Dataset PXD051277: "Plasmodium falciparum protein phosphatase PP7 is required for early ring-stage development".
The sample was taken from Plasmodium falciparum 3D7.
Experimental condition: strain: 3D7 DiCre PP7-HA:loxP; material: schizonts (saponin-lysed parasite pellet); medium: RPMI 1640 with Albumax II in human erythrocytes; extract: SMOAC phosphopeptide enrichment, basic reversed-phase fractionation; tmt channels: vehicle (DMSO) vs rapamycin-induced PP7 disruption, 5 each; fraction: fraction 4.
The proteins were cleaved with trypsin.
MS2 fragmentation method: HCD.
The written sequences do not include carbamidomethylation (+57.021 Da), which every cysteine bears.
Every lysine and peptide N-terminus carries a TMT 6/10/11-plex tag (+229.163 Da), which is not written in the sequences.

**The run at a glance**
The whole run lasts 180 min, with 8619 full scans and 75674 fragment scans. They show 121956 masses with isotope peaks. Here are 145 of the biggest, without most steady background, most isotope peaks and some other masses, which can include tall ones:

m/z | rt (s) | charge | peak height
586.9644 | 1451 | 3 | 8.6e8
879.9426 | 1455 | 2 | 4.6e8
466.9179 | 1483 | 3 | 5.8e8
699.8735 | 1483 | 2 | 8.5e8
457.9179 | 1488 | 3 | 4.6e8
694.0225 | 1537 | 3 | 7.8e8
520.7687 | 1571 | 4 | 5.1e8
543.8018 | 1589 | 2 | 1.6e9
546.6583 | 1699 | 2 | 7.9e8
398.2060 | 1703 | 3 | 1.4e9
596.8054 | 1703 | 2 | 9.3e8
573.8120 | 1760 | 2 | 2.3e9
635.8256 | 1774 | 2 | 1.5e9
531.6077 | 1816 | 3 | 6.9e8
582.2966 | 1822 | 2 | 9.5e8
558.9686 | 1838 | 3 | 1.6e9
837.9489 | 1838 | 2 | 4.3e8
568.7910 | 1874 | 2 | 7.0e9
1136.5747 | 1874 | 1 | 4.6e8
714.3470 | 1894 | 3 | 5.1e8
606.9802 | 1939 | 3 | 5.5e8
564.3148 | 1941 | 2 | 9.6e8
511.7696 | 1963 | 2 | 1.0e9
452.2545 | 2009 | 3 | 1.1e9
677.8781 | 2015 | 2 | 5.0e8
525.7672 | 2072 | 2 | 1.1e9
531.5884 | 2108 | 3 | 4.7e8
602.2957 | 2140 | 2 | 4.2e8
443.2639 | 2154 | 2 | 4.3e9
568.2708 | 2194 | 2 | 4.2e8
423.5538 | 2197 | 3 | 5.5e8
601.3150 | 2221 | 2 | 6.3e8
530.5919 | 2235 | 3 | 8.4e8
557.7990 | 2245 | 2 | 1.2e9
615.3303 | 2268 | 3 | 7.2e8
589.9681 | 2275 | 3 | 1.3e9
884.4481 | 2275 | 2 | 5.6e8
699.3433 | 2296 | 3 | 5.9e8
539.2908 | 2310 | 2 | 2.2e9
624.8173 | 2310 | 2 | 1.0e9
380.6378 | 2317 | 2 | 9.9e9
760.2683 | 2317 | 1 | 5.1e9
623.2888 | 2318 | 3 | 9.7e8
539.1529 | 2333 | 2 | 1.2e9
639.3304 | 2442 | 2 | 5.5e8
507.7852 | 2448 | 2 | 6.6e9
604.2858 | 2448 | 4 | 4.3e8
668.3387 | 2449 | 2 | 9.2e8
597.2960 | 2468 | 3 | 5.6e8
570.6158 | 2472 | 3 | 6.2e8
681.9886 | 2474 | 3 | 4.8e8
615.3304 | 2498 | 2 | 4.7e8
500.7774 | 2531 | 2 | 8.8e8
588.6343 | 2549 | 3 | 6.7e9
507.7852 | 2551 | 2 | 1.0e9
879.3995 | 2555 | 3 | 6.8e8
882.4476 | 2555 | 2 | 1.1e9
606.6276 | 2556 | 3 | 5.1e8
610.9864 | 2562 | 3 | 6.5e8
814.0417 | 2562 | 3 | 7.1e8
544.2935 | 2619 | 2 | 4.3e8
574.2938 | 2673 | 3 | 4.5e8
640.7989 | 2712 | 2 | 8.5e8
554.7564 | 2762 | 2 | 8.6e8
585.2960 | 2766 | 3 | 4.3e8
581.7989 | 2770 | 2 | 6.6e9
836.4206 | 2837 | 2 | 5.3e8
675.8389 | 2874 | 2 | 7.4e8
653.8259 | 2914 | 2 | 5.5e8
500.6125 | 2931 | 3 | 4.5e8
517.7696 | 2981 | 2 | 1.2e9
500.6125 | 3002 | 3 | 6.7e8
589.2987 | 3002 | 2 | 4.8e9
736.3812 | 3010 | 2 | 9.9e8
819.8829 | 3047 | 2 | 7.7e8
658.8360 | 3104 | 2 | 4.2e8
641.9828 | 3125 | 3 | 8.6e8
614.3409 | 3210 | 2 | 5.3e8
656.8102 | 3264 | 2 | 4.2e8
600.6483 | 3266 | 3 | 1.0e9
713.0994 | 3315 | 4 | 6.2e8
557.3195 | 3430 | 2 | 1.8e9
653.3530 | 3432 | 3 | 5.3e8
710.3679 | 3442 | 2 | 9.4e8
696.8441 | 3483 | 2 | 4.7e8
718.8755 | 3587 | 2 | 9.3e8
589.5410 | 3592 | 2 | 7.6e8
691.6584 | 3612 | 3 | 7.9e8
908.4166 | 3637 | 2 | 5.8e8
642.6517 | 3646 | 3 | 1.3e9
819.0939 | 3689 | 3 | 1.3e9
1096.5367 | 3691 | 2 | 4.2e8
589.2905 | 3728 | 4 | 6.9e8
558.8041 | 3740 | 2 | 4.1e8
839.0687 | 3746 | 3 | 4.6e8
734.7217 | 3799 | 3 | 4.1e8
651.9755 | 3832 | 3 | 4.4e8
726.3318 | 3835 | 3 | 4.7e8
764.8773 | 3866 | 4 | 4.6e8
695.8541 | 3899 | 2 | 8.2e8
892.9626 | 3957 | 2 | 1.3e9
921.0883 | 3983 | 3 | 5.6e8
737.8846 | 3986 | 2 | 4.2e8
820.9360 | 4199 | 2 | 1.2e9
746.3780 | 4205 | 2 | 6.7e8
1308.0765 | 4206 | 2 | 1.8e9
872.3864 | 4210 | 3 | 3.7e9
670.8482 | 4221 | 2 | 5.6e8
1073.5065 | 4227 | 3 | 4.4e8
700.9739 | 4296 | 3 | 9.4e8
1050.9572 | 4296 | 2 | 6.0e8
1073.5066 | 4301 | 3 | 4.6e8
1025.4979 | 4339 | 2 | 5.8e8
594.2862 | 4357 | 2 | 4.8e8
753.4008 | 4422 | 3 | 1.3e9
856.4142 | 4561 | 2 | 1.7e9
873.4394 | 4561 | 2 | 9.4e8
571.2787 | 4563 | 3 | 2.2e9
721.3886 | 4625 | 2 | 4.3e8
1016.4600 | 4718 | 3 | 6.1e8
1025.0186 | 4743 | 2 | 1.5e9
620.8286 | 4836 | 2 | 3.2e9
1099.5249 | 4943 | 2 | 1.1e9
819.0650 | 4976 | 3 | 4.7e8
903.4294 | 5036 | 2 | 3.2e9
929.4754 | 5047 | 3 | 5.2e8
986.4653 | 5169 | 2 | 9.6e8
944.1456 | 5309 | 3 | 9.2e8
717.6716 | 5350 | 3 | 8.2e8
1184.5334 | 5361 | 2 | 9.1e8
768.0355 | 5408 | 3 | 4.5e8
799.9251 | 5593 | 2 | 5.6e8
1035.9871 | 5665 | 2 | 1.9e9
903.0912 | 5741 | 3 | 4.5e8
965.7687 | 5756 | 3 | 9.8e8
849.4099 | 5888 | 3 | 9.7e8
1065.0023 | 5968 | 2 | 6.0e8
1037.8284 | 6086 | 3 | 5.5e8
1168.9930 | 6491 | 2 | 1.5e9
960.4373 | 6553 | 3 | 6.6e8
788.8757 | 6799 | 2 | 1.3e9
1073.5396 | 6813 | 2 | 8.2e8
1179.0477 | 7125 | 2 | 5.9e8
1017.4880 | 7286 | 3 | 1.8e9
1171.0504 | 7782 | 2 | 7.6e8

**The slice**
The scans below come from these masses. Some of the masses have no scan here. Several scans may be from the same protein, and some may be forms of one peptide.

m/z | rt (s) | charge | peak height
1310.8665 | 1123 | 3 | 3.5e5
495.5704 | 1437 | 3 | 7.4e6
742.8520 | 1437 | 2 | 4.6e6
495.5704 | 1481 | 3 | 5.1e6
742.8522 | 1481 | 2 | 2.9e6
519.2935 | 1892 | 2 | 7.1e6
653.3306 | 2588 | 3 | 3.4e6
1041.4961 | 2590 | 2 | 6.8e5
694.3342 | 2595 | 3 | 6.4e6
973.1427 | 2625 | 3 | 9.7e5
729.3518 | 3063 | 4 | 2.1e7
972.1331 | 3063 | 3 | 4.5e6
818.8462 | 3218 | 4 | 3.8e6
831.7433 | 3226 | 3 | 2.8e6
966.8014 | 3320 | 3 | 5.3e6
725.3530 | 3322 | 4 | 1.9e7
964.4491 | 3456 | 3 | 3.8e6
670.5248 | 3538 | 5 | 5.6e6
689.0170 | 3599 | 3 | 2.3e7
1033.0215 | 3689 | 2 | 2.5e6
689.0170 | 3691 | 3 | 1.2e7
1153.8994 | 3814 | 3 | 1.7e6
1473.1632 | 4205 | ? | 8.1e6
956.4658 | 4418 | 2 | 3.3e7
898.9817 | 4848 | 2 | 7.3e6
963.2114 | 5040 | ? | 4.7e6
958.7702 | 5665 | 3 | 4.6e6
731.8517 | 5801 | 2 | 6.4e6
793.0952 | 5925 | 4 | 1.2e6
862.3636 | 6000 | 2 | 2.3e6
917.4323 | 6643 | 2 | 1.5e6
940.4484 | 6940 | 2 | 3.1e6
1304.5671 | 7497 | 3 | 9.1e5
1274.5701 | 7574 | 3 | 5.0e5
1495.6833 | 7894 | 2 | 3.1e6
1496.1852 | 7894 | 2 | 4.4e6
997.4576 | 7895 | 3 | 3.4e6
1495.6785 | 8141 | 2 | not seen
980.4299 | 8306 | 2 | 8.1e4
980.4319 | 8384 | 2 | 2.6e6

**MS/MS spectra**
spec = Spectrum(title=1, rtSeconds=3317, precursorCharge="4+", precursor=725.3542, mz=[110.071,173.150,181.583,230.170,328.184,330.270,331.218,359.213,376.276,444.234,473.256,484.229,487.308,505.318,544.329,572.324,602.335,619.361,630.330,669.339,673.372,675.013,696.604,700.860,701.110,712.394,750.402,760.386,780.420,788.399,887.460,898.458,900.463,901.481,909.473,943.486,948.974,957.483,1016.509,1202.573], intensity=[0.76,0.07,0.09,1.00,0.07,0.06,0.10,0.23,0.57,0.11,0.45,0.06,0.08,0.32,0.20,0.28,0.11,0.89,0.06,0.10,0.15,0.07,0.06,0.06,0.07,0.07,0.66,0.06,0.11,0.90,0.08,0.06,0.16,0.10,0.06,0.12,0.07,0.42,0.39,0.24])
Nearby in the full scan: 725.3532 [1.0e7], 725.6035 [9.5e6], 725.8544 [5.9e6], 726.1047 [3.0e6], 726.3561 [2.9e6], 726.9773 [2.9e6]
Peaks accounted for: 376.28 (y1 +K), 505.32 (y2 +E), 619.36 (y3 +N), 750.40 (y4 +M), 887.46 (y5 +H), 444.23 (y5^2), 359.21 (b1 +E), 473.26 (b2 +N), 572.32 (b3 +V), 673.37 (b4 +T), 788.40 (b5 +D), 901.48 (b6 +I), 1016.51 (b7 +D), 1202.57 (b9 +AD), 780.42 (b10^2 +K), 487.31 (y2-H2O), 602.34 (y3-NH3), 900.46 (b13-H3PO4^2), 957.48 (b14-H3PO4^2), 331.22 (a1), 544.33 (a3), 700.86 (p-H3PO4^4), 110.07 (Imm-H), 230.17 (tag ion), 701.11 (p-H3PO4^4 M+1)
Peptide: ENVTDIDADKGS[Phospho]NNHMNEK
Estimated probability: 99%
From: Uncharacterized protein (PF3D7_1124300, Q8IIC0)

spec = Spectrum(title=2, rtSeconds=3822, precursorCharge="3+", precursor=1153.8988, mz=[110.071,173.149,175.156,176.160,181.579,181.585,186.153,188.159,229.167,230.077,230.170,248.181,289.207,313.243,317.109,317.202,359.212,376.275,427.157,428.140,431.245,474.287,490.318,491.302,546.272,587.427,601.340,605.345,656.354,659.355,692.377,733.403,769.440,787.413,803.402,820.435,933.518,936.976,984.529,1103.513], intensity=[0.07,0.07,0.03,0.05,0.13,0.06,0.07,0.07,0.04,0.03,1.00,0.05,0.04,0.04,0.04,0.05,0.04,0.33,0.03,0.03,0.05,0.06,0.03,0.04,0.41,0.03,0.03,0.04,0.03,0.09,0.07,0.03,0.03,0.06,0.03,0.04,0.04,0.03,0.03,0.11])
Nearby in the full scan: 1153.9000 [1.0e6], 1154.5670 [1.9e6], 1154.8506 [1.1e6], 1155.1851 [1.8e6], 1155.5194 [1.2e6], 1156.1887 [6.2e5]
Peaks accounted for: 376.28 (y1 +K), 491.30 (y2 +D), 605.35 (y3 +N), 692.38 (y4 +S), 820.44 (y5 +Q), 933.52 (y6 +I), 317.20 (b1 +S), 431.25 (b2 +N), 546.27 (b3 +D), 659.36 (b4 +I), 787.41 (b5 +Q), 1103.51 (b8 +SND), 803.40 (y5-NH3), 936.98 (b13-NH3^2), 289.21 (a1), 230.08 (int(ND)), 317.11 (int(SND)), 230.17 (tag ion)
Peptide: SNDIQSNDIKSNDIQS[Phospho]NDIQSNDK
Estimated probability: 85%
Also possible: SNDIQSNDIKS[Phospho]NDIQSNDIQSNDK (10%)
From: Elongation factor Tu, putative (PF3D7_1348300, Q8IDL6)

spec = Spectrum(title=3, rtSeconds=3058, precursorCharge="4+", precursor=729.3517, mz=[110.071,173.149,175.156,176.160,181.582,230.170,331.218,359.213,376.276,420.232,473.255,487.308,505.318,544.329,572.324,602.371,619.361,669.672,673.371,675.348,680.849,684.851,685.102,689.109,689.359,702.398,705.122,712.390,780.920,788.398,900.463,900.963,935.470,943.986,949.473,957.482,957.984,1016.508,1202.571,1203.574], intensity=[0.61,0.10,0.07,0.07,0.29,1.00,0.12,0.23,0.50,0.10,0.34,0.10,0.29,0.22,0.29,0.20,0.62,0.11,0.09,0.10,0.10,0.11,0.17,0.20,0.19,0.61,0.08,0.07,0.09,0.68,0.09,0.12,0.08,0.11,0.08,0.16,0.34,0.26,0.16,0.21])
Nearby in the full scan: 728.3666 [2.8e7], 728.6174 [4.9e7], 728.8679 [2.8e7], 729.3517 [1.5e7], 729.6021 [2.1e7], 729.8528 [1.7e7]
Compared with scan 1, the neutral mass is about 15.99 Da heavier. Recurring here: scan 1's b3, b4, b5, b7, b9, y1, y2 and y3.
Peaks accounted for: 376.28 (y1 +K), 505.32 (y2 +E), 619.36 (y3 +N), 359.21 (b1 +E), 473.26 (b2 +N), 572.32 (b3 +V), 673.37 (b4 +T), 788.40 (b5 +D), 1016.51 (b7 +ID), 1202.57 (b9 +AD), 487.31 (y2-H2O), 702.40 (y4-CH4SO), 900.96 (y12-H3PO4^2), 900.46 (b13-H3PO4^2), 957.48 (b14-H3PO4^2), 331.22 (a1), 544.33 (a3), 110.07 (Imm-H), 230.17 (tag ion), 957.98 (b14-H3PO4^2 M+1), 1203.57 (b9 M+1)
Peptide: ENVTDIDADKGS[Phospho]NNHM[Oxidation]NEK
Estimated probability: 99%
From: Uncharacterized protein (PF3D7_1124300, Q8IIC0)

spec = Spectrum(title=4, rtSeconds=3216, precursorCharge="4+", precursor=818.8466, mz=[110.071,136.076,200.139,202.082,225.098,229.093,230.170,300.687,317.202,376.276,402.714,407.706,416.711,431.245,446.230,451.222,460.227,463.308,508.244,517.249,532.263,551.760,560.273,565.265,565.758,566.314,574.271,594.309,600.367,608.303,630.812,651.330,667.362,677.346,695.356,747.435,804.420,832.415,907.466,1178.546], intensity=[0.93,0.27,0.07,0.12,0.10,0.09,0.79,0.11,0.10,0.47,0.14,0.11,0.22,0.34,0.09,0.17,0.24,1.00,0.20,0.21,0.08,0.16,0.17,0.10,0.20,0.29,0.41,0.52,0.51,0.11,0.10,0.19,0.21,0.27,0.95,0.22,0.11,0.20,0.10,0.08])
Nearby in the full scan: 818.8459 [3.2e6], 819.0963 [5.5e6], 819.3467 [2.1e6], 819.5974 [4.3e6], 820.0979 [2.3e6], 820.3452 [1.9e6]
Peaks accounted for: 376.28 (y1 +K), 463.31 (y2 +S), 600.37 (y3 +H), 300.69 (y3^2), 747.44 (y4 +F), 907.47 (y5 +C), 317.20 (b1 +S), 431.25 (b2 +N), 594.31 (b3 +Y), 695.36 (b4 +T), 832.42 (b5 +H), 416.71 (b5^2), 460.23 (b6^2 +S), 517.25 (b7^2 +N), 574.27 (b8^2 +N), 630.81 (b9^2 +I), 532.26 (y7-H3PO4^2), 1178.55 (y8-H3PO4), 677.35 (b4-H2O), 407.71 (b5-H2O^2), 451.22 (b6-H2O^2), 508.24 (b7-H2O^2), 565.27 (b8-H2O^2), 565.76 (b8-NH3^2), 566.31 (a3), 667.36 (a4), 804.42 (a5), 202.08 (int(SN)), 225.10 (int(HS)), 229.09 (int(NN)), 110.07 (Imm-H), 136.08 (Imm-Y), 230.17 (tag ion)
Peptide: SNYTHSNNIYDDNDNDS[Phospho]SCFHSK
Estimated probability: 60%
Also possible: SNYTHSNNIYDDNDNDSS[Phospho]CFHSK (40%)
From: Uncharacterized protein (PF3D7_0625800, C6KT94)

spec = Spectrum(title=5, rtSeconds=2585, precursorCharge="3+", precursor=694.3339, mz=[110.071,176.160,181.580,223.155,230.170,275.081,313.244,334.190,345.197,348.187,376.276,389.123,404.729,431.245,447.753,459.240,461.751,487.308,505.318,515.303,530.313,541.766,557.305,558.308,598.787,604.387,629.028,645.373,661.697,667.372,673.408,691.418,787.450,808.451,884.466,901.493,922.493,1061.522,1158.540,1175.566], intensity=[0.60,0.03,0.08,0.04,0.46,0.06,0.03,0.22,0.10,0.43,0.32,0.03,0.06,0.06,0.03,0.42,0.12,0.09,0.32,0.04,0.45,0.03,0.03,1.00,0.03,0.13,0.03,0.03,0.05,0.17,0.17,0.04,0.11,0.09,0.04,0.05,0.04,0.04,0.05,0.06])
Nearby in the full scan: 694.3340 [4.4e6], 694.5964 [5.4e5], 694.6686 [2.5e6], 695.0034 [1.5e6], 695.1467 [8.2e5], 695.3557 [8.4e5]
Peaks accounted for: 376.28 (y1 +K), 505.32 (y2 +E), 604.39 (y3 +V), 345.20 (b1 +D), 459.24 (b2 +N), 558.31 (b3 +V), 348.19 (b4^2 +H), 808.45 (b5 +I), 404.73 (b5^2), 922.49 (b6 +N), 461.75 (b6^2), 541.77 (b7^2 +C), 598.79 (b8^2 +N), 487.31 (y2-H2O), 673.41 (y4-H3PO4), 787.45 (y5-H3PO4), 901.49 (y6-H3PO4), 1061.52 (y7-H3PO4), 1175.57 (y8-H3PO4), 431.25 (a2), 530.31 (a3), 275.08 (int(NC)), 389.12 (int(NCN)), 110.07 (Imm-H), 230.17 (tag ion)
Peptide: DNVHINCNNS[Phospho]VEK
Estimated probability: 99%
From: Elongation factor Tu, putative (PF3D7_1348300, Q8IDL6)

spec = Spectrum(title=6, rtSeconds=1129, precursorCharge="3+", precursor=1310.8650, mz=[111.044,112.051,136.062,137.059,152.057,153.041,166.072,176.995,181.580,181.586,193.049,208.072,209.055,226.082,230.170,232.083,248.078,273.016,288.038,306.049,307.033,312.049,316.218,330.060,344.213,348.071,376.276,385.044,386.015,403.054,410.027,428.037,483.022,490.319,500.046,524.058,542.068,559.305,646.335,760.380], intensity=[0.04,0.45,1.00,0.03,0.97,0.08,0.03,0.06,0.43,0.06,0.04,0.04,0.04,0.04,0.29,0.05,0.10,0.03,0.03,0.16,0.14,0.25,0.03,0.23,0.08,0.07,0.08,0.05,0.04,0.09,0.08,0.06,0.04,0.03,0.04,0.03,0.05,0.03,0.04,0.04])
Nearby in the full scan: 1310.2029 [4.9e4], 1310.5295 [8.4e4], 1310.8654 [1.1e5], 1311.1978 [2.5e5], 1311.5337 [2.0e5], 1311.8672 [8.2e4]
Peaks accounted for: none made
Peptide: no reliable match

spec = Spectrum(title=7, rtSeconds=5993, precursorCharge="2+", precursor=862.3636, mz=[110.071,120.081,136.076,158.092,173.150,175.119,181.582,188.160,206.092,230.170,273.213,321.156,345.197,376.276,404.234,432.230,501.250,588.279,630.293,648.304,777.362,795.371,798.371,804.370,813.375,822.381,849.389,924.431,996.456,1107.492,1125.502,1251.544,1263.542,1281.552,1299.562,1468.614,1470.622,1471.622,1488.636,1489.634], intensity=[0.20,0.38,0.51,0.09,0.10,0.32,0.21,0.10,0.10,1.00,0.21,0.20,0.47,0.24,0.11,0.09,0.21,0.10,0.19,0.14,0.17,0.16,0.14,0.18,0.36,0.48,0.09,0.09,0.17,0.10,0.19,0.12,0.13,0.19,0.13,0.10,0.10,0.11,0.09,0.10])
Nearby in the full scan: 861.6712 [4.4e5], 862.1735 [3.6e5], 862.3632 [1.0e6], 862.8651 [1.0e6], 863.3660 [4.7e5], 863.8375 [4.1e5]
Peaks accounted for: 175.12 (y1 +R), 501.25 (y3 +YY), 588.28 (y4 +S), 849.39 (y6 +FN), 996.46 (y7 +F), 1125.50 (y8 +E), 345.20 (b1 +D), 432.23 (b2 +S), 158.09 (y1-NH3), 321.16 (y2-NH3), 1107.49 (y8-H2O), 1281.55 (y10-H3PO4), 630.29 (b4-H3PO4), 777.36 (b5-H3PO4), 924.43 (b6-H3PO4), 404.23 (a2), 813.38 (p-H3PO4^2), 120.08 (Imm-F), 136.08 (Imm-Y), 230.17 (tag ion)
Peptide: DSS[Phospho]EFFNSYYR
Estimated probability: 99%
From: Uncharacterized protein (PF3D7_0217600, O96256)

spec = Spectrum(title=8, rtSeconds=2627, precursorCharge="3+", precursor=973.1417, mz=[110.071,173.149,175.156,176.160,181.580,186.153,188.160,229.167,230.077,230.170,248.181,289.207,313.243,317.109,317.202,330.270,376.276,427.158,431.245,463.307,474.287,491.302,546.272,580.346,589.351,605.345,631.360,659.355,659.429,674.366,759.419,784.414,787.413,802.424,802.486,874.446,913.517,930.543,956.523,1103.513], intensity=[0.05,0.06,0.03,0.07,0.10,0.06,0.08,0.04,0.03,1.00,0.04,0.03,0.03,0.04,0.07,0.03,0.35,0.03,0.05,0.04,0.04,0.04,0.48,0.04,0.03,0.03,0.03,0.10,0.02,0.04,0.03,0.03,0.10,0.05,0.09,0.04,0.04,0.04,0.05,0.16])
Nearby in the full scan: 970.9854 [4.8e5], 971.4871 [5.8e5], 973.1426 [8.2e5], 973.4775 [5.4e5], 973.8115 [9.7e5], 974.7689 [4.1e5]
Peaks accounted for: 376.28 (y1 +K), 491.30 (y2 +D), 605.35 (y3 +N), 317.20 (b1 +S), 431.25 (b2 +N), 546.27 (b3 +D), 659.36 (b4 +I), 787.41 (b5 +Q), 874.45 (b6 +S), 1103.51 (b8 +ND), 674.37 (y4-H3PO4), 802.42 (y5-H3PO4), 580.35 (y6-H3PO4^2), 289.21 (a1), 631.36 (a4), 759.42 (a5), 230.08 (int(ND)), 317.11 (int(SND)), 230.17 (tag ion)
Peptide: SNDIQSNDIQSNDKQS[Phospho]NDK
Estimated probability: 90%
Also possible: SNDIQSNDIQS[Phospho]NDKQSNDK (10%)
From: Elongation factor Tu, putative (PF3D7_1348300, Q8IDL6)

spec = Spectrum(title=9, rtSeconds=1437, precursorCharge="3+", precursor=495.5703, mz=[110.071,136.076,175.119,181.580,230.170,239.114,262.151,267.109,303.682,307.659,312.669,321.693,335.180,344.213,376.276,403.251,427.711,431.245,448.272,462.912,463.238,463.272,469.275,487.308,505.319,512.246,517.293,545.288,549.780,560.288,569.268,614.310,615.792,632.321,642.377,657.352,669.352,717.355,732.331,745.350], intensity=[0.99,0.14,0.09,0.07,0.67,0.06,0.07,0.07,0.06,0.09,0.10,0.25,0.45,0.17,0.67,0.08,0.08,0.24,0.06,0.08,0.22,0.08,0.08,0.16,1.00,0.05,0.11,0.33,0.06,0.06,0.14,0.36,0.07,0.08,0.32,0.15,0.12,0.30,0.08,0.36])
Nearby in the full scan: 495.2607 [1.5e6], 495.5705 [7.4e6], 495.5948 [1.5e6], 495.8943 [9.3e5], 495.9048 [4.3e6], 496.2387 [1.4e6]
Peaks accounted for: 376.28 (y1 +K), 505.32 (y2 +E), 642.38 (y3 +H), 321.69 (y3^2), 344.21 (b1 +N), 431.25 (b2 +S), 545.29 (b3 +N), 487.31 (y2-H2O), 614.31 (b4-H3PO4), 745.35 (b5-H3PO4), 403.25 (a2), 517.29 (a3), 462.91 (p-H3PO4^3), 239.11 (int(HE-CO)), 267.11 (int(HE)), 110.07 (Imm-H), 230.17 (tag ion)
Peptide: NSNS[Phospho]MHEK
Estimated probability: 99%
From: Uncharacterized protein (PF3D7_0217600, O96256)

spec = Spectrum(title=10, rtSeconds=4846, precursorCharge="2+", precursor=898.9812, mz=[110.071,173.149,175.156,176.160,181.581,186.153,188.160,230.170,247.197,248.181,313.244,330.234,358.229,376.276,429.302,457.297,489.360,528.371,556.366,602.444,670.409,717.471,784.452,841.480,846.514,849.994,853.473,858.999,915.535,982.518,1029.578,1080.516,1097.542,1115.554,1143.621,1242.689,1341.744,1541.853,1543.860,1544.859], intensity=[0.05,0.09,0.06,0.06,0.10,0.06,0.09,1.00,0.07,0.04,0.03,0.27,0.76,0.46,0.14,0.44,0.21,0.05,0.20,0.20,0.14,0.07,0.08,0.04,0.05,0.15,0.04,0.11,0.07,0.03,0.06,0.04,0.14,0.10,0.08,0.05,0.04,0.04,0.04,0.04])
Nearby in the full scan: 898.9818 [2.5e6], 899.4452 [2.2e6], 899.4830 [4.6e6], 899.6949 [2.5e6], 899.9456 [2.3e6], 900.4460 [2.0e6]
Peaks accounted for: 376.28 (y1 +K), 489.36 (y2 +L), 602.44 (y3 +I), 717.47 (y4 +D), 846.51 (y5 +E), 358.23 (b1 +Q), 457.30 (b2 +V), 556.37 (b3 +V), 670.41 (b4 +N), 784.45 (b5 +N), 915.54 (y6-H3PO4), 1029.58 (y7-H3PO4), 1143.62 (y8-H3PO4), 1242.69 (y9-H3PO4), 853.47 (b6-H3PO4), 982.52 (b7-H3PO4), 1097.54 (b8-H3PO4), 330.23 (a1), 429.30 (a2), 528.37 (a3), 849.99 (p-H3PO4^2), 230.17 (tag ion)
Peptide: QVVNNS[Phospho]EDILK
Estimated probability: 99%
From: Uncharacterized protein (PF3D7_1124300, Q8IIC0)

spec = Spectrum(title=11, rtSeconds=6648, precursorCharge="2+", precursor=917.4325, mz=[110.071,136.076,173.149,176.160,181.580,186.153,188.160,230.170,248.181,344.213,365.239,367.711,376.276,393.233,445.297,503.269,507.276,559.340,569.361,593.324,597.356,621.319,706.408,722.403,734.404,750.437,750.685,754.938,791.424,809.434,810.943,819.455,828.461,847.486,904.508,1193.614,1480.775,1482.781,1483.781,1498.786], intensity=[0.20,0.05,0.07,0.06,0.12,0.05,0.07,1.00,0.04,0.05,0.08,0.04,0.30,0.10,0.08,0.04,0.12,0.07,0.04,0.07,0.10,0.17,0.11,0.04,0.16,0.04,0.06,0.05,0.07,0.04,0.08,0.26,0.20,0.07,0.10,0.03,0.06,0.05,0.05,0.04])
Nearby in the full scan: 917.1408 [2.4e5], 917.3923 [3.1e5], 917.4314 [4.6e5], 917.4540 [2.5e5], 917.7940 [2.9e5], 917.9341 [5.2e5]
Peaks accounted for: 376.28 (y1 +K), 393.23 (b1 +Y), 507.28 (b2 +N), 621.32 (b3 +N), 734.40 (b4 +L), 847.49 (b5 +L), 445.30 (y2-H3PO4), 559.34 (y3-H3PO4), 722.40 (y4-H3PO4), 1193.61 (b8-H3PO4), 365.24 (a1), 593.32 (a3), 706.41 (a4), 136.08 (Imm-Y), 230.17 (tag ion)
Peptide: YNNLLS[Phospho]YNS[Phospho]K
Estimated probability: 95%
Also possible: YNNLLSY[Phospho]NS[Phospho]K (5%)
From: Uncharacterized protein (PF3D7_0217600, O96256)

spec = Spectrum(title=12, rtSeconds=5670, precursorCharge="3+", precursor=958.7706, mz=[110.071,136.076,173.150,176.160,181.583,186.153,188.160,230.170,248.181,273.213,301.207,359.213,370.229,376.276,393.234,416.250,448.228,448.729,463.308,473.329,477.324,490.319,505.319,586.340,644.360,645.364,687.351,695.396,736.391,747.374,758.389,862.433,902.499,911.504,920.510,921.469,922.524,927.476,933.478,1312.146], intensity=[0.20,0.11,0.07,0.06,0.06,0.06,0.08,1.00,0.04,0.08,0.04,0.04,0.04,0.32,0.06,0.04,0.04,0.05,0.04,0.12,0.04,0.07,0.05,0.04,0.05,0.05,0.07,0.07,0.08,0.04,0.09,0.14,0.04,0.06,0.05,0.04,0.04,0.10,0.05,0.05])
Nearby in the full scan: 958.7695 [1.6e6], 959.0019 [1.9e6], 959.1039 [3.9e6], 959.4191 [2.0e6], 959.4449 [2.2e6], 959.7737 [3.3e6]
Peaks accounted for: 376.28 (y1 +K), 490.32 (y2 +N), 136.08 (Imm-Y), 230.17 (tag ion)
Peptide: NVNLFDNIY[Phospho]ILCS[Phospho]S[Phospho]YVNK
Estimated probability: 20%
Also possible: NVNLFDNIY[Phospho]ILCSS[Phospho]Y[Phospho]VNK (10%); NVNLFDNIY[Phospho]ILCS[Phospho]SY[Phospho]VNK (10%); NVNLFDNIYILCS[Phospho]S[Phospho]Y[Phospho]VNK (5%); another sequence or form (55%)
From: Uncharacterized protein (PF3D7_0217600, O96256), if the peptide is right

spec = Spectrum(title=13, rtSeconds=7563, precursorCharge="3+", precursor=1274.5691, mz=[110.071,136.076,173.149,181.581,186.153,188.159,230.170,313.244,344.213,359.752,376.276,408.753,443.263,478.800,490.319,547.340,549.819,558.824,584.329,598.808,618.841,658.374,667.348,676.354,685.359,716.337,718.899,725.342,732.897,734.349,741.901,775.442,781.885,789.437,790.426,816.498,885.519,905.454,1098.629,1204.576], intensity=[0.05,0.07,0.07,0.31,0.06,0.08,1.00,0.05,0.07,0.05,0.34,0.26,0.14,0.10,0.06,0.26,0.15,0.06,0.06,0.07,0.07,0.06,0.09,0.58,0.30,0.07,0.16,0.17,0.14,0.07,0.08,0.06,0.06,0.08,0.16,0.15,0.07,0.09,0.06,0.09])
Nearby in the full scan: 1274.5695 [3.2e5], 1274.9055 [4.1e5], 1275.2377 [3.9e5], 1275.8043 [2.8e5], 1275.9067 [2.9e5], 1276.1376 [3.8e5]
Peaks accounted for: 376.28 (y1 +K), 490.32 (y2 +N), 547.34 (y3 +G), 790.43 (y5 +NE), 905.45 (y6 +D), 1204.58 (y9 +GNQ), 344.21 (b1 +N), 816.50 (b3 +KD), 408.75 (b3^2), 598.81 (b6^2 +S[Phospho]VN), 658.37 (y4-H2O), 885.52 (b4-H3PO4), 443.26 (b4-H3PO4^2), 1098.63 (b6-H3PO4), 549.82 (b6-H3PO4^2), 734.35 (b9-H3PO4^2), 230.17 (tag ion)
Peptide: NKDS[Phospho]VNSS[Phospho]DIIIS[Phospho]SVDNMGNQDNEGNK
Estimated probability: 30%
Also possible: NKDS[Phospho]VNSS[Phospho]DIIISS[Phospho]VDNMGNQDNEGNK (30%); NKDS[Phospho]VNS[Phospho]SDIIIS[Phospho]SVDNMGNQDNEGNK (15%); NKDS[Phospho]VNS[Phospho]SDIIISS[Phospho]VDNMGNQDNEGNK (15%); another sequence or form (10%)
From: Uncharacterized protein (PF3D7_0217600, O96256)

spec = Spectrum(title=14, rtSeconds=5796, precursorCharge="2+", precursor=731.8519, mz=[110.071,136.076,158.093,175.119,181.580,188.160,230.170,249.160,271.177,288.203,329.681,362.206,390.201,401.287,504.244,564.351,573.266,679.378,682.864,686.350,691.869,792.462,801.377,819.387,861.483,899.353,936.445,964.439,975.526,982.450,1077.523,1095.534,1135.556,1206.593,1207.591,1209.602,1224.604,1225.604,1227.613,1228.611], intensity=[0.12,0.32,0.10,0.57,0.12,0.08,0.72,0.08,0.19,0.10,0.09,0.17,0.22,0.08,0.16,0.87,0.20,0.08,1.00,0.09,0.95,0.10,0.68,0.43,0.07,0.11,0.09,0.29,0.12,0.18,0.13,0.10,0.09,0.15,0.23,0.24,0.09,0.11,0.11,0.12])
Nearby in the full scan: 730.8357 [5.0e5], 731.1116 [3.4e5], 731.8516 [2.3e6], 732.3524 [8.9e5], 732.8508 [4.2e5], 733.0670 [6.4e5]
Peaks accounted for: 175.12 (y1 +R), 288.20 (y2 +L), 401.29 (y3 +I), 564.35 (y4 +Y), 679.38 (y5 +D), 792.46 (y6 +L), 390.20 (b1 +C), 504.24 (b2 +N), 899.35 (b5 +S[Phospho]LD), 158.09 (y1-NH3), 271.18 (y2-NH3), 861.48 (y7-H3PO4), 975.53 (y8-H3PO4), 573.27 (b3-H3PO4), 686.35 (b4-H3PO4), 801.38 (b5-H3PO4), 964.44 (b6-H3PO4), 1077.52 (b7-H3PO4), 362.21 (a1), 682.86 (p-H3PO4^2), 136.08 (Imm-Y), 230.17 (tag ion)
Peptide: CNS[Phospho]LDYILR
Estimated probability: 99%
From: Uncharacterized protein (PF3D7_0625800, C6KT94)

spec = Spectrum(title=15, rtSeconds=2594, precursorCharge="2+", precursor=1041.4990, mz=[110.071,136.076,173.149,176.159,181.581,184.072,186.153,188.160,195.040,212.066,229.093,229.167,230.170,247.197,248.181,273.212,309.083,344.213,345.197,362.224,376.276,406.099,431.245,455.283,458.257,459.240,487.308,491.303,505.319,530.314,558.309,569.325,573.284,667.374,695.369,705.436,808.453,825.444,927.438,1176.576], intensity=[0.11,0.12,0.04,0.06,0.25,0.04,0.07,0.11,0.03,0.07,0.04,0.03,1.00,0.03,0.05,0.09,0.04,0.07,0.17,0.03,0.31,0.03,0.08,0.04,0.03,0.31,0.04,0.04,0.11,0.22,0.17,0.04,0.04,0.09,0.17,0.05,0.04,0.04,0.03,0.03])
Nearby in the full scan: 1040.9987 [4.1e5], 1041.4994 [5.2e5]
Peaks accounted for: 376.28 (y1 +K), 505.32 (y2 +E), 345.20 (b1 +D), 459.24 (b2 +N), 558.31 (b3 +V), 695.37 (b4 +H), 808.45 (b5 +I), 487.31 (y2-H2O), 431.25 (a2), 530.31 (a3), 667.37 (a4), 110.07 (Imm-H), 230.17 (tag ion)
Peptide: DNVHINCNNS[Phospho]VEK at M+1
Estimated probability: 99%
From: Elongation factor Tu, putative (PF3D7_1348300, Q8IDL6)

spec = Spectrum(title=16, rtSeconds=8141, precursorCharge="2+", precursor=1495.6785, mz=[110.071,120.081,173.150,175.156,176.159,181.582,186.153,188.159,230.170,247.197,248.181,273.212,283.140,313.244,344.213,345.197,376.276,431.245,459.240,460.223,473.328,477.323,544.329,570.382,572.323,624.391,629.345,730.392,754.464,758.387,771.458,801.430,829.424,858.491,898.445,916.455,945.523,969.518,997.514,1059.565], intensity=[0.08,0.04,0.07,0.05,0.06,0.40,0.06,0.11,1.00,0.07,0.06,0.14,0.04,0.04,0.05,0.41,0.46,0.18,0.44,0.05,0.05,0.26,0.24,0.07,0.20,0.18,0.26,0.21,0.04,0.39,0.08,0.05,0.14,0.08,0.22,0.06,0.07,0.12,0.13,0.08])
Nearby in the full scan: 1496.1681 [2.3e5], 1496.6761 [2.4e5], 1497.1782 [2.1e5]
Peaks accounted for: 376.28 (y1 +K), 477.32 (y2 +T), 624.39 (y3 +F), 771.46 (y4 +F), 858.49 (y5 +S), 945.52 (y6 +S), 1059.57 (y7 +N), 345.20 (b1 +D), 459.24 (b2 +N), 572.32 (b3 +L), 629.35 (b4 +G), 758.39 (b5 +E), 829.42 (b6 +A), 898.45 (b7-H3PO4), 997.51 (b8-H3PO4), 431.25 (a2), 544.33 (a3), 730.39 (a5), 801.43 (a6), 120.08 (Imm-F), 230.17 (tag ion)
Peptide: DNLGEAS[Phospho]VVS[Phospho]NVNENNSSFFTK
Estimated probability: 95%
From: Uncharacterized protein (PF3D7_1124300, Q8IIC0)

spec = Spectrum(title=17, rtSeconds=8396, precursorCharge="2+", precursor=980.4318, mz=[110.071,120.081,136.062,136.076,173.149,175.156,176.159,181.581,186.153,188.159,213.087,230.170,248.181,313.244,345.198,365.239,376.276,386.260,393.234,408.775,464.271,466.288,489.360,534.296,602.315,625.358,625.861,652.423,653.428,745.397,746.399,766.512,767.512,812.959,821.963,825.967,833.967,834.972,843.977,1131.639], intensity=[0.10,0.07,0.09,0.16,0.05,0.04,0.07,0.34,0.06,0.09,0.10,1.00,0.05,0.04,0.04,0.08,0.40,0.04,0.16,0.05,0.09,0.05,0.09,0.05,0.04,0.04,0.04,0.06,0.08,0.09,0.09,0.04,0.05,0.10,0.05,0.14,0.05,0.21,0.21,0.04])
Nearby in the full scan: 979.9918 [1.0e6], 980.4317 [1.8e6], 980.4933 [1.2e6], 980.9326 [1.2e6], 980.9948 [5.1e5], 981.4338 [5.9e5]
Peaks accounted for: 376.28 (y1 +K), 489.36 (y2 +I), 652.42 (y3 +Y), 393.23 (b1 +Y), 464.27 (b2 +A), 365.24 (a1), 136.08 (Imm-Y), 230.17 (tag ion)
Peptide: YAS[Phospho]S[Phospho]TT[Phospho]DIYIK
Estimated probability: 30%
Also possible: YAS[Phospho]ST[Phospho]T[Phospho]DIYIK (25%); YAS[Phospho]S[Phospho]T[Phospho]TDIYIK (20%); YASS[Phospho]T[Phospho]T[Phospho]DIYIK (20%)
From: Uncharacterized protein (PF3D7_0217600, O96256)

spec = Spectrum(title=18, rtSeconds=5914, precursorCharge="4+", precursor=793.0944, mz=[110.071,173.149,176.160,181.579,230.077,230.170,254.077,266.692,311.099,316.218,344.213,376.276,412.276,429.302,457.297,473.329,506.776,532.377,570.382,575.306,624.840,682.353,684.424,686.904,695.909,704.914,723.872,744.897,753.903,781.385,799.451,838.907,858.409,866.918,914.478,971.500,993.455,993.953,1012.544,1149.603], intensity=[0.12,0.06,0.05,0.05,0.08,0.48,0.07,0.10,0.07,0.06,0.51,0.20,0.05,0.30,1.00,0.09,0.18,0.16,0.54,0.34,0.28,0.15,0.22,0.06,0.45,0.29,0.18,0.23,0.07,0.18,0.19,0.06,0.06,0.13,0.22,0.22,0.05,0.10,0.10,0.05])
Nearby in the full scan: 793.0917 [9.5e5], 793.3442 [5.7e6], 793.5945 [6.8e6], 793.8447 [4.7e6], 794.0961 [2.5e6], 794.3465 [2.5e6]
Peaks accounted for: none made
Peptide: unassigned

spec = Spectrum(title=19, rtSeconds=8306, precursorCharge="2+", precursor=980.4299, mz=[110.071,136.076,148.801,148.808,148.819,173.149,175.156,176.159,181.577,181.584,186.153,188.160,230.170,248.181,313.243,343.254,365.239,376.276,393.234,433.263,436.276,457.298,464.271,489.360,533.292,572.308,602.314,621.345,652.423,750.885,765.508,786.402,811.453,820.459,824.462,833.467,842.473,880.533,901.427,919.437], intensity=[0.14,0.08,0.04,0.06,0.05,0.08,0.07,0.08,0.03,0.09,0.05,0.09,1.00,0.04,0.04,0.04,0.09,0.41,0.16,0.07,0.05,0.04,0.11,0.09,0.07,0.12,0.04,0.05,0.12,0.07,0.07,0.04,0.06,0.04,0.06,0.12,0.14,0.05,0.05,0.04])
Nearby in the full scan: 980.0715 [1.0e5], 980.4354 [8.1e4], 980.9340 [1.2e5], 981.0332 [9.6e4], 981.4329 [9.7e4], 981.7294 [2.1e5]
Peaks accounted for: 376.28 (y1 +K), 489.36 (y2 +I), 652.42 (y3 +Y), 765.51 (y4 +I), 880.53 (y5 +D), 393.23 (b1 +Y), 464.27 (b2 +A), 533.29 (b3-H3PO4), 365.24 (a1), 436.28 (a2), 136.08 (Imm-Y), 230.17 (tag ion)
Peptide: YAS[Phospho]S[Phospho]TT[Phospho]DIYIK
Estimated probability: 40%
Also possible: YAS[Phospho]S[Phospho]T[Phospho]TDIYIK (30%); YAS[Phospho]ST[Phospho]T[Phospho]DIYIK (25%)
From: Uncharacterized protein (PF3D7_0217600, O96256)

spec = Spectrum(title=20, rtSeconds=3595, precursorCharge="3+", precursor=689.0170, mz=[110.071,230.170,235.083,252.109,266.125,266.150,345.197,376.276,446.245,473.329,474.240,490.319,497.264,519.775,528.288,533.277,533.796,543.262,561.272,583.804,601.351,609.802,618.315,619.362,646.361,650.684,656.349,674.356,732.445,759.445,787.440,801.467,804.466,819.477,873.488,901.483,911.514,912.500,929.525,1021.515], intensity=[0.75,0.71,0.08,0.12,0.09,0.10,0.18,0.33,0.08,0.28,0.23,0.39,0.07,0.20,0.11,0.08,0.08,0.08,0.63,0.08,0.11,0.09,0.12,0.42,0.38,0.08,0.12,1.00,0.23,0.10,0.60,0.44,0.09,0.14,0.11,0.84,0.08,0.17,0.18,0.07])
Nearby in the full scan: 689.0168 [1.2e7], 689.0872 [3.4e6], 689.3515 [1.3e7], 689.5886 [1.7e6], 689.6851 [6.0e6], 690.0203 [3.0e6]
Peaks accounted for: 376.28 (y1 +K), 490.32 (y2 +N), 619.36 (y3 +E), 732.45 (y4 +I), 345.20 (b1 +D), 474.24 (b2 +E), 561.27 (b3 +S), 674.36 (b4 +L), 787.44 (b5 +I), 901.48 (b6 +N), 519.78 (b7^2 +H), 583.80 (b8^2 +Q), 601.35 (y3-H2O), 801.47 (y5-H3PO4), 929.53 (y6-H3PO4), 533.80 (y7-H3PO4^2), 543.26 (b3-H2O), 1021.52 (b7-NH3), 618.32 (b9-H3PO4^2), 446.25 (a2), 533.28 (a3), 646.36 (a4), 759.45 (a5), 873.49 (a6), 252.11 (int(NH)), 266.13 (int(HQ)), 110.07 (Imm-H), 230.17 (tag ion)
Peptide: DESLINHQS[Phospho]IENK
Estimated probability: 99%
From: Uncharacterized protein (PF3D7_0217600, O96256)

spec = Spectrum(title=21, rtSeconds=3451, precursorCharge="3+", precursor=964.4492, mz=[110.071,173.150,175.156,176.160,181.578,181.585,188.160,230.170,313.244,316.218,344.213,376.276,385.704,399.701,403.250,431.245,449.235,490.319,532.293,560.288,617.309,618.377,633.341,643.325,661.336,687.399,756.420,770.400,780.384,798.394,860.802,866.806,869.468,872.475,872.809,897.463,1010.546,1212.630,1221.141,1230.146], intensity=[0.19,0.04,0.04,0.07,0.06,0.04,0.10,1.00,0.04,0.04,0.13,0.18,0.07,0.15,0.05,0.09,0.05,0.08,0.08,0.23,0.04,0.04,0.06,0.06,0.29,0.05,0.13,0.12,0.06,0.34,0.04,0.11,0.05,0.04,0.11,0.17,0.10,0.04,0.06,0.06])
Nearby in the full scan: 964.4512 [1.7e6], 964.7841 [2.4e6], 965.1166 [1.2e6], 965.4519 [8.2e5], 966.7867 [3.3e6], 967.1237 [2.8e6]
Peaks accounted for: 376.28 (y1 +K), 490.32 (y2 +N), 618.38 (y3 +Q), 344.21 (b1 +N), 431.25 (b2 +S), 560.29 (b3 +E), 661.34 (b4 +T), 798.39 (b5 +H), 399.70 (b5^2), 897.46 (b6 +V), 449.24 (b6^2), 1010.55 (b7 +I), 687.40 (y4-H3PO4), 643.33 (b4-H2O), 780.38 (b5-H2O), 316.22 (a1), 403.25 (a2), 532.29 (a3), 633.34 (a4), 770.40 (a5), 869.47 (a6), 110.07 (Imm-H), 230.17 (tag ion)
Peptide: NSETHVIYQNS[Phospho]KS[Phospho]S[Phospho]QNK
Estimated probability: 45%
Also possible: NSETHVIY[Phospho]QNSKS[Phospho]S[Phospho]QNK (25%); NSETHVIY[Phospho]QNS[Phospho]KSS[Phospho]QNK (20%)
From: Uncharacterized protein (PF3D7_0217600, O96256)

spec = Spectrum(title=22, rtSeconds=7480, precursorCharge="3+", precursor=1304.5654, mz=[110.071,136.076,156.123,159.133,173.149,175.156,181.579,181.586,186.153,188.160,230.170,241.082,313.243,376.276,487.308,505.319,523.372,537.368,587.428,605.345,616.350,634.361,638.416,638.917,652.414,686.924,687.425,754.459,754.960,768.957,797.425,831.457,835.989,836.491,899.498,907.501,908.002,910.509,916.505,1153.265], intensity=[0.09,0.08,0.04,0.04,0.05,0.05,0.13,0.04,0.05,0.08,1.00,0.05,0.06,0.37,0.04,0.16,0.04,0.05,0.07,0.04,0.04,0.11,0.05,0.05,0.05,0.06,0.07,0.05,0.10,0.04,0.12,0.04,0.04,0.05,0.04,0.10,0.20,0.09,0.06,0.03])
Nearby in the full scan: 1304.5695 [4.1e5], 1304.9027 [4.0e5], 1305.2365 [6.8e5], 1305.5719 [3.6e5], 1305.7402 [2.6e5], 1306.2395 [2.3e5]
Peaks accounted for: 376.28 (y1 +K), 505.32 (y2 +E), 634.36 (y3 +E), 797.43 (y4 +Y), 910.51 (y5 +L), 587.43 (b1 +K), 537.37 (b3^2 +KE), 652.41 (b5^2 +TE), 487.31 (y2-H2O), 616.35 (y3-H2O), 686.92 (b6-H3PO4^2), 907.50 (b9-H3PO4^2), 136.08 (Imm-Y), 230.17 (tag ion), 687.43 (b6-H3PO4^2 M+1), 908.00 (b9-H3PO4^2 M+1)
Peptide: KKETES[Phospho]YYDVS[Phospho]S[Phospho]M[Oxidation]NS[Phospho]NDLYEEK
Estimated probability: 70%
Also possible: another sequence or form (30%)
From: Uncharacterized protein (PF3D7_0217600, O96256), if the peptide is right

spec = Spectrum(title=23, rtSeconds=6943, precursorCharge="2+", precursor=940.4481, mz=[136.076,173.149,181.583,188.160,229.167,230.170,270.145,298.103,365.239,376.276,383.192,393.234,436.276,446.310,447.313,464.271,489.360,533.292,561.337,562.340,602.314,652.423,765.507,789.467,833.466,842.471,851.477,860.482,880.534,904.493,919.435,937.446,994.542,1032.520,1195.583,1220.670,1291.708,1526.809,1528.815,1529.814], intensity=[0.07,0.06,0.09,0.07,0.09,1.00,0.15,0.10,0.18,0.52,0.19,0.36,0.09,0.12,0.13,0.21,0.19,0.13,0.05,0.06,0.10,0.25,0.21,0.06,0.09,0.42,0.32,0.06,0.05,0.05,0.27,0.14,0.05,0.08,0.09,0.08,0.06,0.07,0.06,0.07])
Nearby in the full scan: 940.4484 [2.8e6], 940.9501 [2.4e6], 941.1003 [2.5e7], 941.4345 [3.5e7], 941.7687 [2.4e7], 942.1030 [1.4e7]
Peaks accounted for: 376.28 (y1 +K), 489.36 (y2 +I), 652.42 (y3 +Y), 765.51 (y4 +I), 880.53 (y5 +D), 393.23 (b1 +Y), 464.27 (b2 +A), 533.29 (b3-H3PO4), 365.24 (a1), 436.28 (a2), 136.08 (Imm-Y), 230.17 (tag ion)
Peptide: YAS[Phospho]S[Phospho]TTDIYIK
Estimated probability: 45%
Also possible: YAS[Phospho]ST[Phospho]TDIYIK (25%); YAS[Phospho]STT[Phospho]DIYIK (20%)
From: Uncharacterized protein (PF3D7_0217600, O96256)

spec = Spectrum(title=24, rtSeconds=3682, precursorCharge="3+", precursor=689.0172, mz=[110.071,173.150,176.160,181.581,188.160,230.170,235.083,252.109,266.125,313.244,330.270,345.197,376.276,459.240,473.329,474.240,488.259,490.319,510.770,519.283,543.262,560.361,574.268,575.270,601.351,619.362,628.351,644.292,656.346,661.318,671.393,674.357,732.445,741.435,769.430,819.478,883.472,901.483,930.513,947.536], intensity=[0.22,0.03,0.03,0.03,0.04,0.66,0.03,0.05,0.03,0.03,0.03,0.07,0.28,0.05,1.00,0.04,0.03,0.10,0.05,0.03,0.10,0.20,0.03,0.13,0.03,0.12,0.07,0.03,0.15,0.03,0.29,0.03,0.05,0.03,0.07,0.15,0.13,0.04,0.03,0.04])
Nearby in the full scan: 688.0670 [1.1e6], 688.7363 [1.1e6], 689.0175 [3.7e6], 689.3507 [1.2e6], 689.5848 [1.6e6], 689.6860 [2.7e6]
Same precursor as scan 20. A modification may sit on another residue here, which would move the fragments between the two sites. Shared peaks include that scan's b1, b2, y1, y2, y3 and y4.
Peaks accounted for: 376.28 (y1 +K), 490.32 (y2 +N), 619.36 (y3 +E), 732.45 (y4 +I), 819.48 (y5 +S), 947.54 (y6 +Q), 345.20 (b1 +D), 474.24 (b2 +E), 601.35 (y3-H2O), 930.51 (y6-NH3), 543.26 (b3-H3PO4), 769.43 (b5-H3PO4), 883.47 (b6-H3PO4), 510.77 (b7-H3PO4^2), 110.07 (Imm-H), 230.17 (tag ion)
Peptide: DES[Phospho]LINHQSIENK
Estimated probability: 99%
From: Uncharacterized protein (PF3D7_0217600, O96256)

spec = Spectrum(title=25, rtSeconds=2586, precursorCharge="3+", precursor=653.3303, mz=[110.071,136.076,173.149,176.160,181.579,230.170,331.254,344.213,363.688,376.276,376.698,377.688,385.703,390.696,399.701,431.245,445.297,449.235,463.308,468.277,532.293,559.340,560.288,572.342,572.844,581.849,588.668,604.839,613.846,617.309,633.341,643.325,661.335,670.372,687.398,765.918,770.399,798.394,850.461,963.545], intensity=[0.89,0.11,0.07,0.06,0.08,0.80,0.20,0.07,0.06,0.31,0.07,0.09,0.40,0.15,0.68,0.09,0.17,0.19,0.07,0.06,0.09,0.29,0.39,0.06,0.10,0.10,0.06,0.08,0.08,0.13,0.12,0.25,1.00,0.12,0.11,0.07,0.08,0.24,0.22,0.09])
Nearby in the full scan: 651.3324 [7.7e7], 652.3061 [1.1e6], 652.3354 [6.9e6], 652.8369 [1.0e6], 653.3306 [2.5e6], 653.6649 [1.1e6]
Peaks accounted for: 376.28 (y1 +K), 344.21 (b1 +N), 431.25 (b2 +S), 560.29 (b3 +E), 661.34 (b4 +T), 798.39 (b5 +H), 399.70 (b5^2), 449.24 (b6^2 +V), 445.30 (y2-H3PO4), 559.34 (y3-H3PO4), 687.40 (y4-H3PO4), 850.46 (y5-H3PO4), 963.55 (y6-H3PO4), 643.33 (b4-H2O), 390.70 (b5-H2O^2), 532.29 (a3), 633.34 (a4), 770.40 (a5), 110.07 (Imm-H), 136.08 (Imm-Y), 230.17 (tag ion)
Peptide: NSETHVIYQNS[Phospho]K
Estimated probability: 99%
From: Uncharacterized protein (PF3D7_0217600, O96256)

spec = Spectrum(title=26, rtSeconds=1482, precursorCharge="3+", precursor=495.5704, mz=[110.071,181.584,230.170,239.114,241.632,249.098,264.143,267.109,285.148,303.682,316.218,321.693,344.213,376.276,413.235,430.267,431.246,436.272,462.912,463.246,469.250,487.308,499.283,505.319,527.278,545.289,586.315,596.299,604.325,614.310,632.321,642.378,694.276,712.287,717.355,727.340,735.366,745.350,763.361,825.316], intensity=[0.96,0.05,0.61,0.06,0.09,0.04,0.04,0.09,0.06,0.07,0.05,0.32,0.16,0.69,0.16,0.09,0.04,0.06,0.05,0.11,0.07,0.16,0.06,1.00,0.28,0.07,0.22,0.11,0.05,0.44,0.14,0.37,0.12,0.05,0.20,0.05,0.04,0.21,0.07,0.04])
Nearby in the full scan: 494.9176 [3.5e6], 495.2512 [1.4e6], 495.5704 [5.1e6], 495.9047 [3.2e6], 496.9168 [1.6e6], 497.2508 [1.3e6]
Same precursor as scan 9. A modification may sit on another residue here, which would move the fragments between the two sites. The peaks in common include scan 9's b1, y1, y2, y3 and y3^2.
Peaks accounted for: 376.28 (y1 +K), 505.32 (y2 +E), 642.38 (y3 +H), 321.69 (y3^2), 344.21 (b1 +N), 712.29 (b4 +S[Phospho]NS), 487.31 (y2-H2O), 413.24 (b2-H3PO4), 527.28 (b3-H3PO4), 614.31 (b4-H3PO4), 694.28 (b4-H2O), 745.35 (b5-H3PO4), 825.32 (b5-H2O), 316.22 (a1), 462.91 (p-H3PO4^3), 239.11 (int(HE-CO)), 249.10 (int(HE-H2O)), 267.11 (int(HE)), 110.07 (Imm-H), 230.17 (tag ion)
Peptide: NS[Phospho]NSMHEK
Estimated probability: 95%
From: Uncharacterized protein (PF3D7_0217600, O96256)

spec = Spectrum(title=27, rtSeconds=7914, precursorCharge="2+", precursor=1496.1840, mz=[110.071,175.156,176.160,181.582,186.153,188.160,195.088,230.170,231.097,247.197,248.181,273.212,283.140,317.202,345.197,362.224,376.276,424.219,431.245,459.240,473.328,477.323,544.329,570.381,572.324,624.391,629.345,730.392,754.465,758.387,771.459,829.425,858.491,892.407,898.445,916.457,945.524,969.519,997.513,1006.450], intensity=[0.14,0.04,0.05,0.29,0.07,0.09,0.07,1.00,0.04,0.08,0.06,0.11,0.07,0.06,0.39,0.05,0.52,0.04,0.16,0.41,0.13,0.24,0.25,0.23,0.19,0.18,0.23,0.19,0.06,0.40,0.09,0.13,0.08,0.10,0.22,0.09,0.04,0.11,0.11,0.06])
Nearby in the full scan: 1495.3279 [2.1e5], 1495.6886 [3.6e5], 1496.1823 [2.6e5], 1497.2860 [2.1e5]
Peaks accounted for: 376.28 (y1 +K), 477.32 (y2 +T), 624.39 (y3 +F), 771.46 (y4 +F), 858.49 (y5 +S), 945.52 (y6 +S), 345.20 (b1 +D), 459.24 (b2 +N), 572.32 (b3 +L), 629.35 (b4 +G), 758.39 (b5 +E), 829.43 (b6 +A), 898.45 (b7-H3PO4), 997.51 (b8-H3PO4), 317.20 (a1), 431.25 (a2), 544.33 (a3), 730.39 (a5), 230.17 (tag ion)
Peptide: DNLGEAS[Phospho]VVS[Phospho]NVNENNSSFFTK at M+1
Estimated probability: 50%
Also possible: DNLGEASVVS[Phospho]NVNENNS[Phospho]SFFTK at M+1 (35%); DNLGEAS[Phospho]VVSNVNENNS[Phospho]SFFTK at M+1 (5%)
From: Uncharacterized protein (PF3D7_1124300, Q8IIC0)

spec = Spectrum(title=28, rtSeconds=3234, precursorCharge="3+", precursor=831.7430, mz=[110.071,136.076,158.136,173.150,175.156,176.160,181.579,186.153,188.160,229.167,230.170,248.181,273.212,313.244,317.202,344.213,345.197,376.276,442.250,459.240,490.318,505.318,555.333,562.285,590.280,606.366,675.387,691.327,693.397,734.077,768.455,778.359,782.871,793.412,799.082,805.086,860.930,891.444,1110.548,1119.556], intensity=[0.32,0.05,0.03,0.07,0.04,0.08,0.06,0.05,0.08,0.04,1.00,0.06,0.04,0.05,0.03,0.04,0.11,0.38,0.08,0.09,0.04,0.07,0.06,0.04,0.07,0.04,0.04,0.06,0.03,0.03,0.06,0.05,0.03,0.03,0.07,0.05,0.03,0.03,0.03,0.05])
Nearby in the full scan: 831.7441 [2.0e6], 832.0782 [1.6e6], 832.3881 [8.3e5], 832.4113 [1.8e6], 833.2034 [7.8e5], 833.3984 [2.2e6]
Peaks accounted for: 376.28 (y1 +K), 505.32 (y2 +E), 606.37 (y3 +T), 345.20 (b1 +D), 459.24 (b2 +N), 590.28 (b3 +M), 691.33 (b4 +T), 778.36 (b5 +S), 891.44 (b6 +I), 860.93 (b11^2), 675.39 (y4-H3PO4), 317.20 (a1), 562.29 (a3), 799.08 (p-H3PO4^3), 230.17 (tag ion)
Peptide: DNMTSINENKDS[Phospho]TEK
Estimated probability: 95%
From: Elongation factor Tu, putative (PF3D7_1348300, Q8IDL6)

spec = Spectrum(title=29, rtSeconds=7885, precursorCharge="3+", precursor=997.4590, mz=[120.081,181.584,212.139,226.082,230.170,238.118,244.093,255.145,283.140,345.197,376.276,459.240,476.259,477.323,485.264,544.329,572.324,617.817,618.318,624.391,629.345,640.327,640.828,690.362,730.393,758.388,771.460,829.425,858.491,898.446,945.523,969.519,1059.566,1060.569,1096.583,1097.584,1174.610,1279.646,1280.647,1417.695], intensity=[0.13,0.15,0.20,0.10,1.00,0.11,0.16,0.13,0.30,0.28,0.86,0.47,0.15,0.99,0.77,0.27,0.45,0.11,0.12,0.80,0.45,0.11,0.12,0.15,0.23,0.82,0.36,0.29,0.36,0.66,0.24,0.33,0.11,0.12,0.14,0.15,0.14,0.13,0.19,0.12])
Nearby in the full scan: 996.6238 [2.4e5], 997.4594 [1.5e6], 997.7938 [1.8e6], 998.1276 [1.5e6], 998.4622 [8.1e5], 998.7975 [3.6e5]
Same neutral mass as scan 16, in a different charge state, but 4 min earlier. The peaks in common include scan 16's b6, y1, y2, y3, y4, y5, y6 and y7.
Peaks accounted for: 376.28 (y1 +K), 477.32 (y2 +T), 624.39 (y3 +F), 771.46 (y4 +F), 858.49 (y5 +S), 945.52 (y6 +S), 1059.57 (y7 +N), 345.20 (b1 +D), 459.24 (b2 +N), 572.32 (b3 +L), 629.35 (b4 +G), 758.39 (b5 +E), 829.43 (b6 +A), 898.45 (b7-H3PO4), 1096.58 (b9-H3PO4), 544.33 (a3), 730.39 (a5), 226.08 (int(NE-H2O)), 244.09 (int(NE)), 120.08 (Imm-F), 230.17 (tag ion), 1060.57 (y7 M+1), 1097.58 (b9-H3PO4 M+1)
Peptide: DNLGEAS[Phospho]VVS[Phospho]NVNENNSSFFTK
Estimated probability: 99%
From: Uncharacterized protein (PF3D7_1124300, Q8IIC0)

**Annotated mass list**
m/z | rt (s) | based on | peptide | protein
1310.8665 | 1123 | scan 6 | unlabelled | -
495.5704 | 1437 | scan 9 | NSNS[Phospho]MHEK | Uncharacterized protein (O96256)
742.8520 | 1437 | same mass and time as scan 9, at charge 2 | NSNS[Phospho]MHEK | Uncharacterized protein (O96256)
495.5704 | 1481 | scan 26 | NS[Phospho]NSMHEK | Uncharacterized protein (O96256)
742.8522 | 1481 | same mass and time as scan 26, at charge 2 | NS[Phospho]NSMHEK | Uncharacterized protein (O96256)
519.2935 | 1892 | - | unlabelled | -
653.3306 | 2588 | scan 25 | NSETHVIYQNS[Phospho]K | Uncharacterized protein (O96256)
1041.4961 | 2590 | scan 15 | DNVHINCNNS[Phospho]VEK at M+1 | Elongation factor Tu, putative (Q8IDL6)
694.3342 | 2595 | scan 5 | DNVHINCNNS[Phospho]VEK | Elongation factor Tu, putative (Q8IDL6)
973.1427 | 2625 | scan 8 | SNDIQSNDIQSNDKQS[Phospho]NDK (site uncertain) | Elongation factor Tu, putative (Q8IDL6)
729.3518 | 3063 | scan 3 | ENVTDIDADKGS[Phospho]NNHM[Oxidation]NEK | Uncharacterized protein (Q8IIC0)
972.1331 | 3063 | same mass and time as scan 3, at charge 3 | ENVTDIDADKGS[Phospho]NNHM[Oxidation]NEK | Uncharacterized protein (Q8IIC0)
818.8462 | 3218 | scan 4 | SNYTHSNNIYDDNDNDS[Phospho]SCFHSK (site uncertain) | Uncharacterized protein (C6KT94)
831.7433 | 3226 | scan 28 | DNMTSINENKDS[Phospho]TEK | Elongation factor Tu, putative (Q8IDL6)
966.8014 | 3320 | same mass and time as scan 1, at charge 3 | ENVTDIDADKGS[Phospho]NNHMNEK | Uncharacterized protein (Q8IIC0)
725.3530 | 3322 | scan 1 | ENVTDIDADKGS[Phospho]NNHMNEK | Uncharacterized protein (Q8IIC0)
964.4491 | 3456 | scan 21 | NSETHVIYQNS[Phospho]KS[Phospho]S[Phospho]QNK (site uncertain) | Uncharacterized protein (O96256)
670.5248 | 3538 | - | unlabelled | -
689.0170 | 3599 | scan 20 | DESLINHQS[Phospho]IENK | Uncharacterized protein (O96256)
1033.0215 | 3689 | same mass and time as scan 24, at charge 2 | DES[Phospho]LINHQSIENK | Uncharacterized protein (O96256)
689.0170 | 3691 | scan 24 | DES[Phospho]LINHQSIENK | Uncharacterized protein (O96256)
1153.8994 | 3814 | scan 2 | SNDIQSNDIKSNDIQS[Phospho]NDIQSNDK (site uncertain) | Elongation factor Tu, putative (Q8IDL6)
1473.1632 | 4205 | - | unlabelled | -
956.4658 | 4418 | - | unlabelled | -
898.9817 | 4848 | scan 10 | QVVNNS[Phospho]EDILK | Uncharacterized protein (Q8IIC0)
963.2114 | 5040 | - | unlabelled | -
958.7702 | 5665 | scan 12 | NVNLFDNIY[Phospho]ILCS[Phospho]S[Phospho]YVNK (only a guess) | Uncharacterized protein (O96256), if the peptide is right
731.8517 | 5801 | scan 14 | CNS[Phospho]LDYILR | Uncharacterized protein (C6KT94)
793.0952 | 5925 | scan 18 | unlabelled | -
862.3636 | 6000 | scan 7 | DSS[Phospho]EFFNSYYR | Uncharacterized protein (O96256)
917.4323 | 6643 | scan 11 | YNNLLS[Phospho]YNS[Phospho]K (site uncertain) | Uncharacterized protein (O96256)
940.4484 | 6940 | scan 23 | YAS[Phospho]S[Phospho]TTDIYIK (site uncertain) | Uncharacterized protein (O96256)
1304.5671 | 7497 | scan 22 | KKETES[Phospho]YYDVS[Phospho]S[Phospho]M[Oxidation]NS[Phospho]NDLYEEK (uncertain) | Uncharacterized protein (O96256), if the peptide is right
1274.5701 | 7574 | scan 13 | NKDS[Phospho]VNSS[Phospho]DIIIS[Phospho]SVDNMGNQDNEGNK (site uncertain) | Uncharacterized protein (O96256)
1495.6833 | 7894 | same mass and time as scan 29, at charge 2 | DNLGEAS[Phospho]VVS[Phospho]NVNENNSSFFTK | Uncharacterized protein (Q8IIC0)
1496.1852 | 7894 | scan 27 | DNLGEAS[Phospho]VVS[Phospho]NVNENNSSFFTK at M+1 (site uncertain) | Uncharacterized protein (Q8IIC0)
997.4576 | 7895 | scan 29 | DNLGEAS[Phospho]VVS[Phospho]NVNENNSSFFTK | Uncharacterized protein (Q8IIC0)
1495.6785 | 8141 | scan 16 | DNLGEAS[Phospho]VVS[Phospho]NVNENNSSFFTK | Uncharacterized protein (Q8IIC0)
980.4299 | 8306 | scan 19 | YAS[Phospho]S[Phospho]TT[Phospho]DIYIK (site uncertain) | Uncharacterized protein (O96256)
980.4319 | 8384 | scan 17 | YAS[Phospho]S[Phospho]TT[Phospho]DIYIK (site uncertain) | Uncharacterized protein (O96256)

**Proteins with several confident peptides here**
- Scans 1, 3, 10, 16, 27 and 29: 3 peptides of Uncharacterized protein (PF3D7_1124300, Q8IIC0). These scans cover residues 29-50 and 222-251 of its 525 residues.
- Scans 2, 5, 8, 15 and 28: 4 peptides of Elongation factor Tu, putative (PF3D7_1348300, Q8IDL6). These scans cover residues 128-156, 669-681 and 1084-1098 of its 1394 residues.
- Scans 4 and 14: 2 peptides of Uncharacterized protein (PF3D7_0625800, C6KT94). These scans cover residues 276-284 and 382-404 of its 642 residues.
- Scans 7, 9, 11, 13, 17, 19, 20, 21, 23, 24, 25 and 26: 8 peptides of Uncharacterized protein (PF3D7_0217600, O96256). These scans cover residues 338-347, 350-360, 703-719, 1019-1026, 1127-1153, 1530-1542 and 1627-1637 of its 1710 residues. Scans 12 and 22 may belong here too.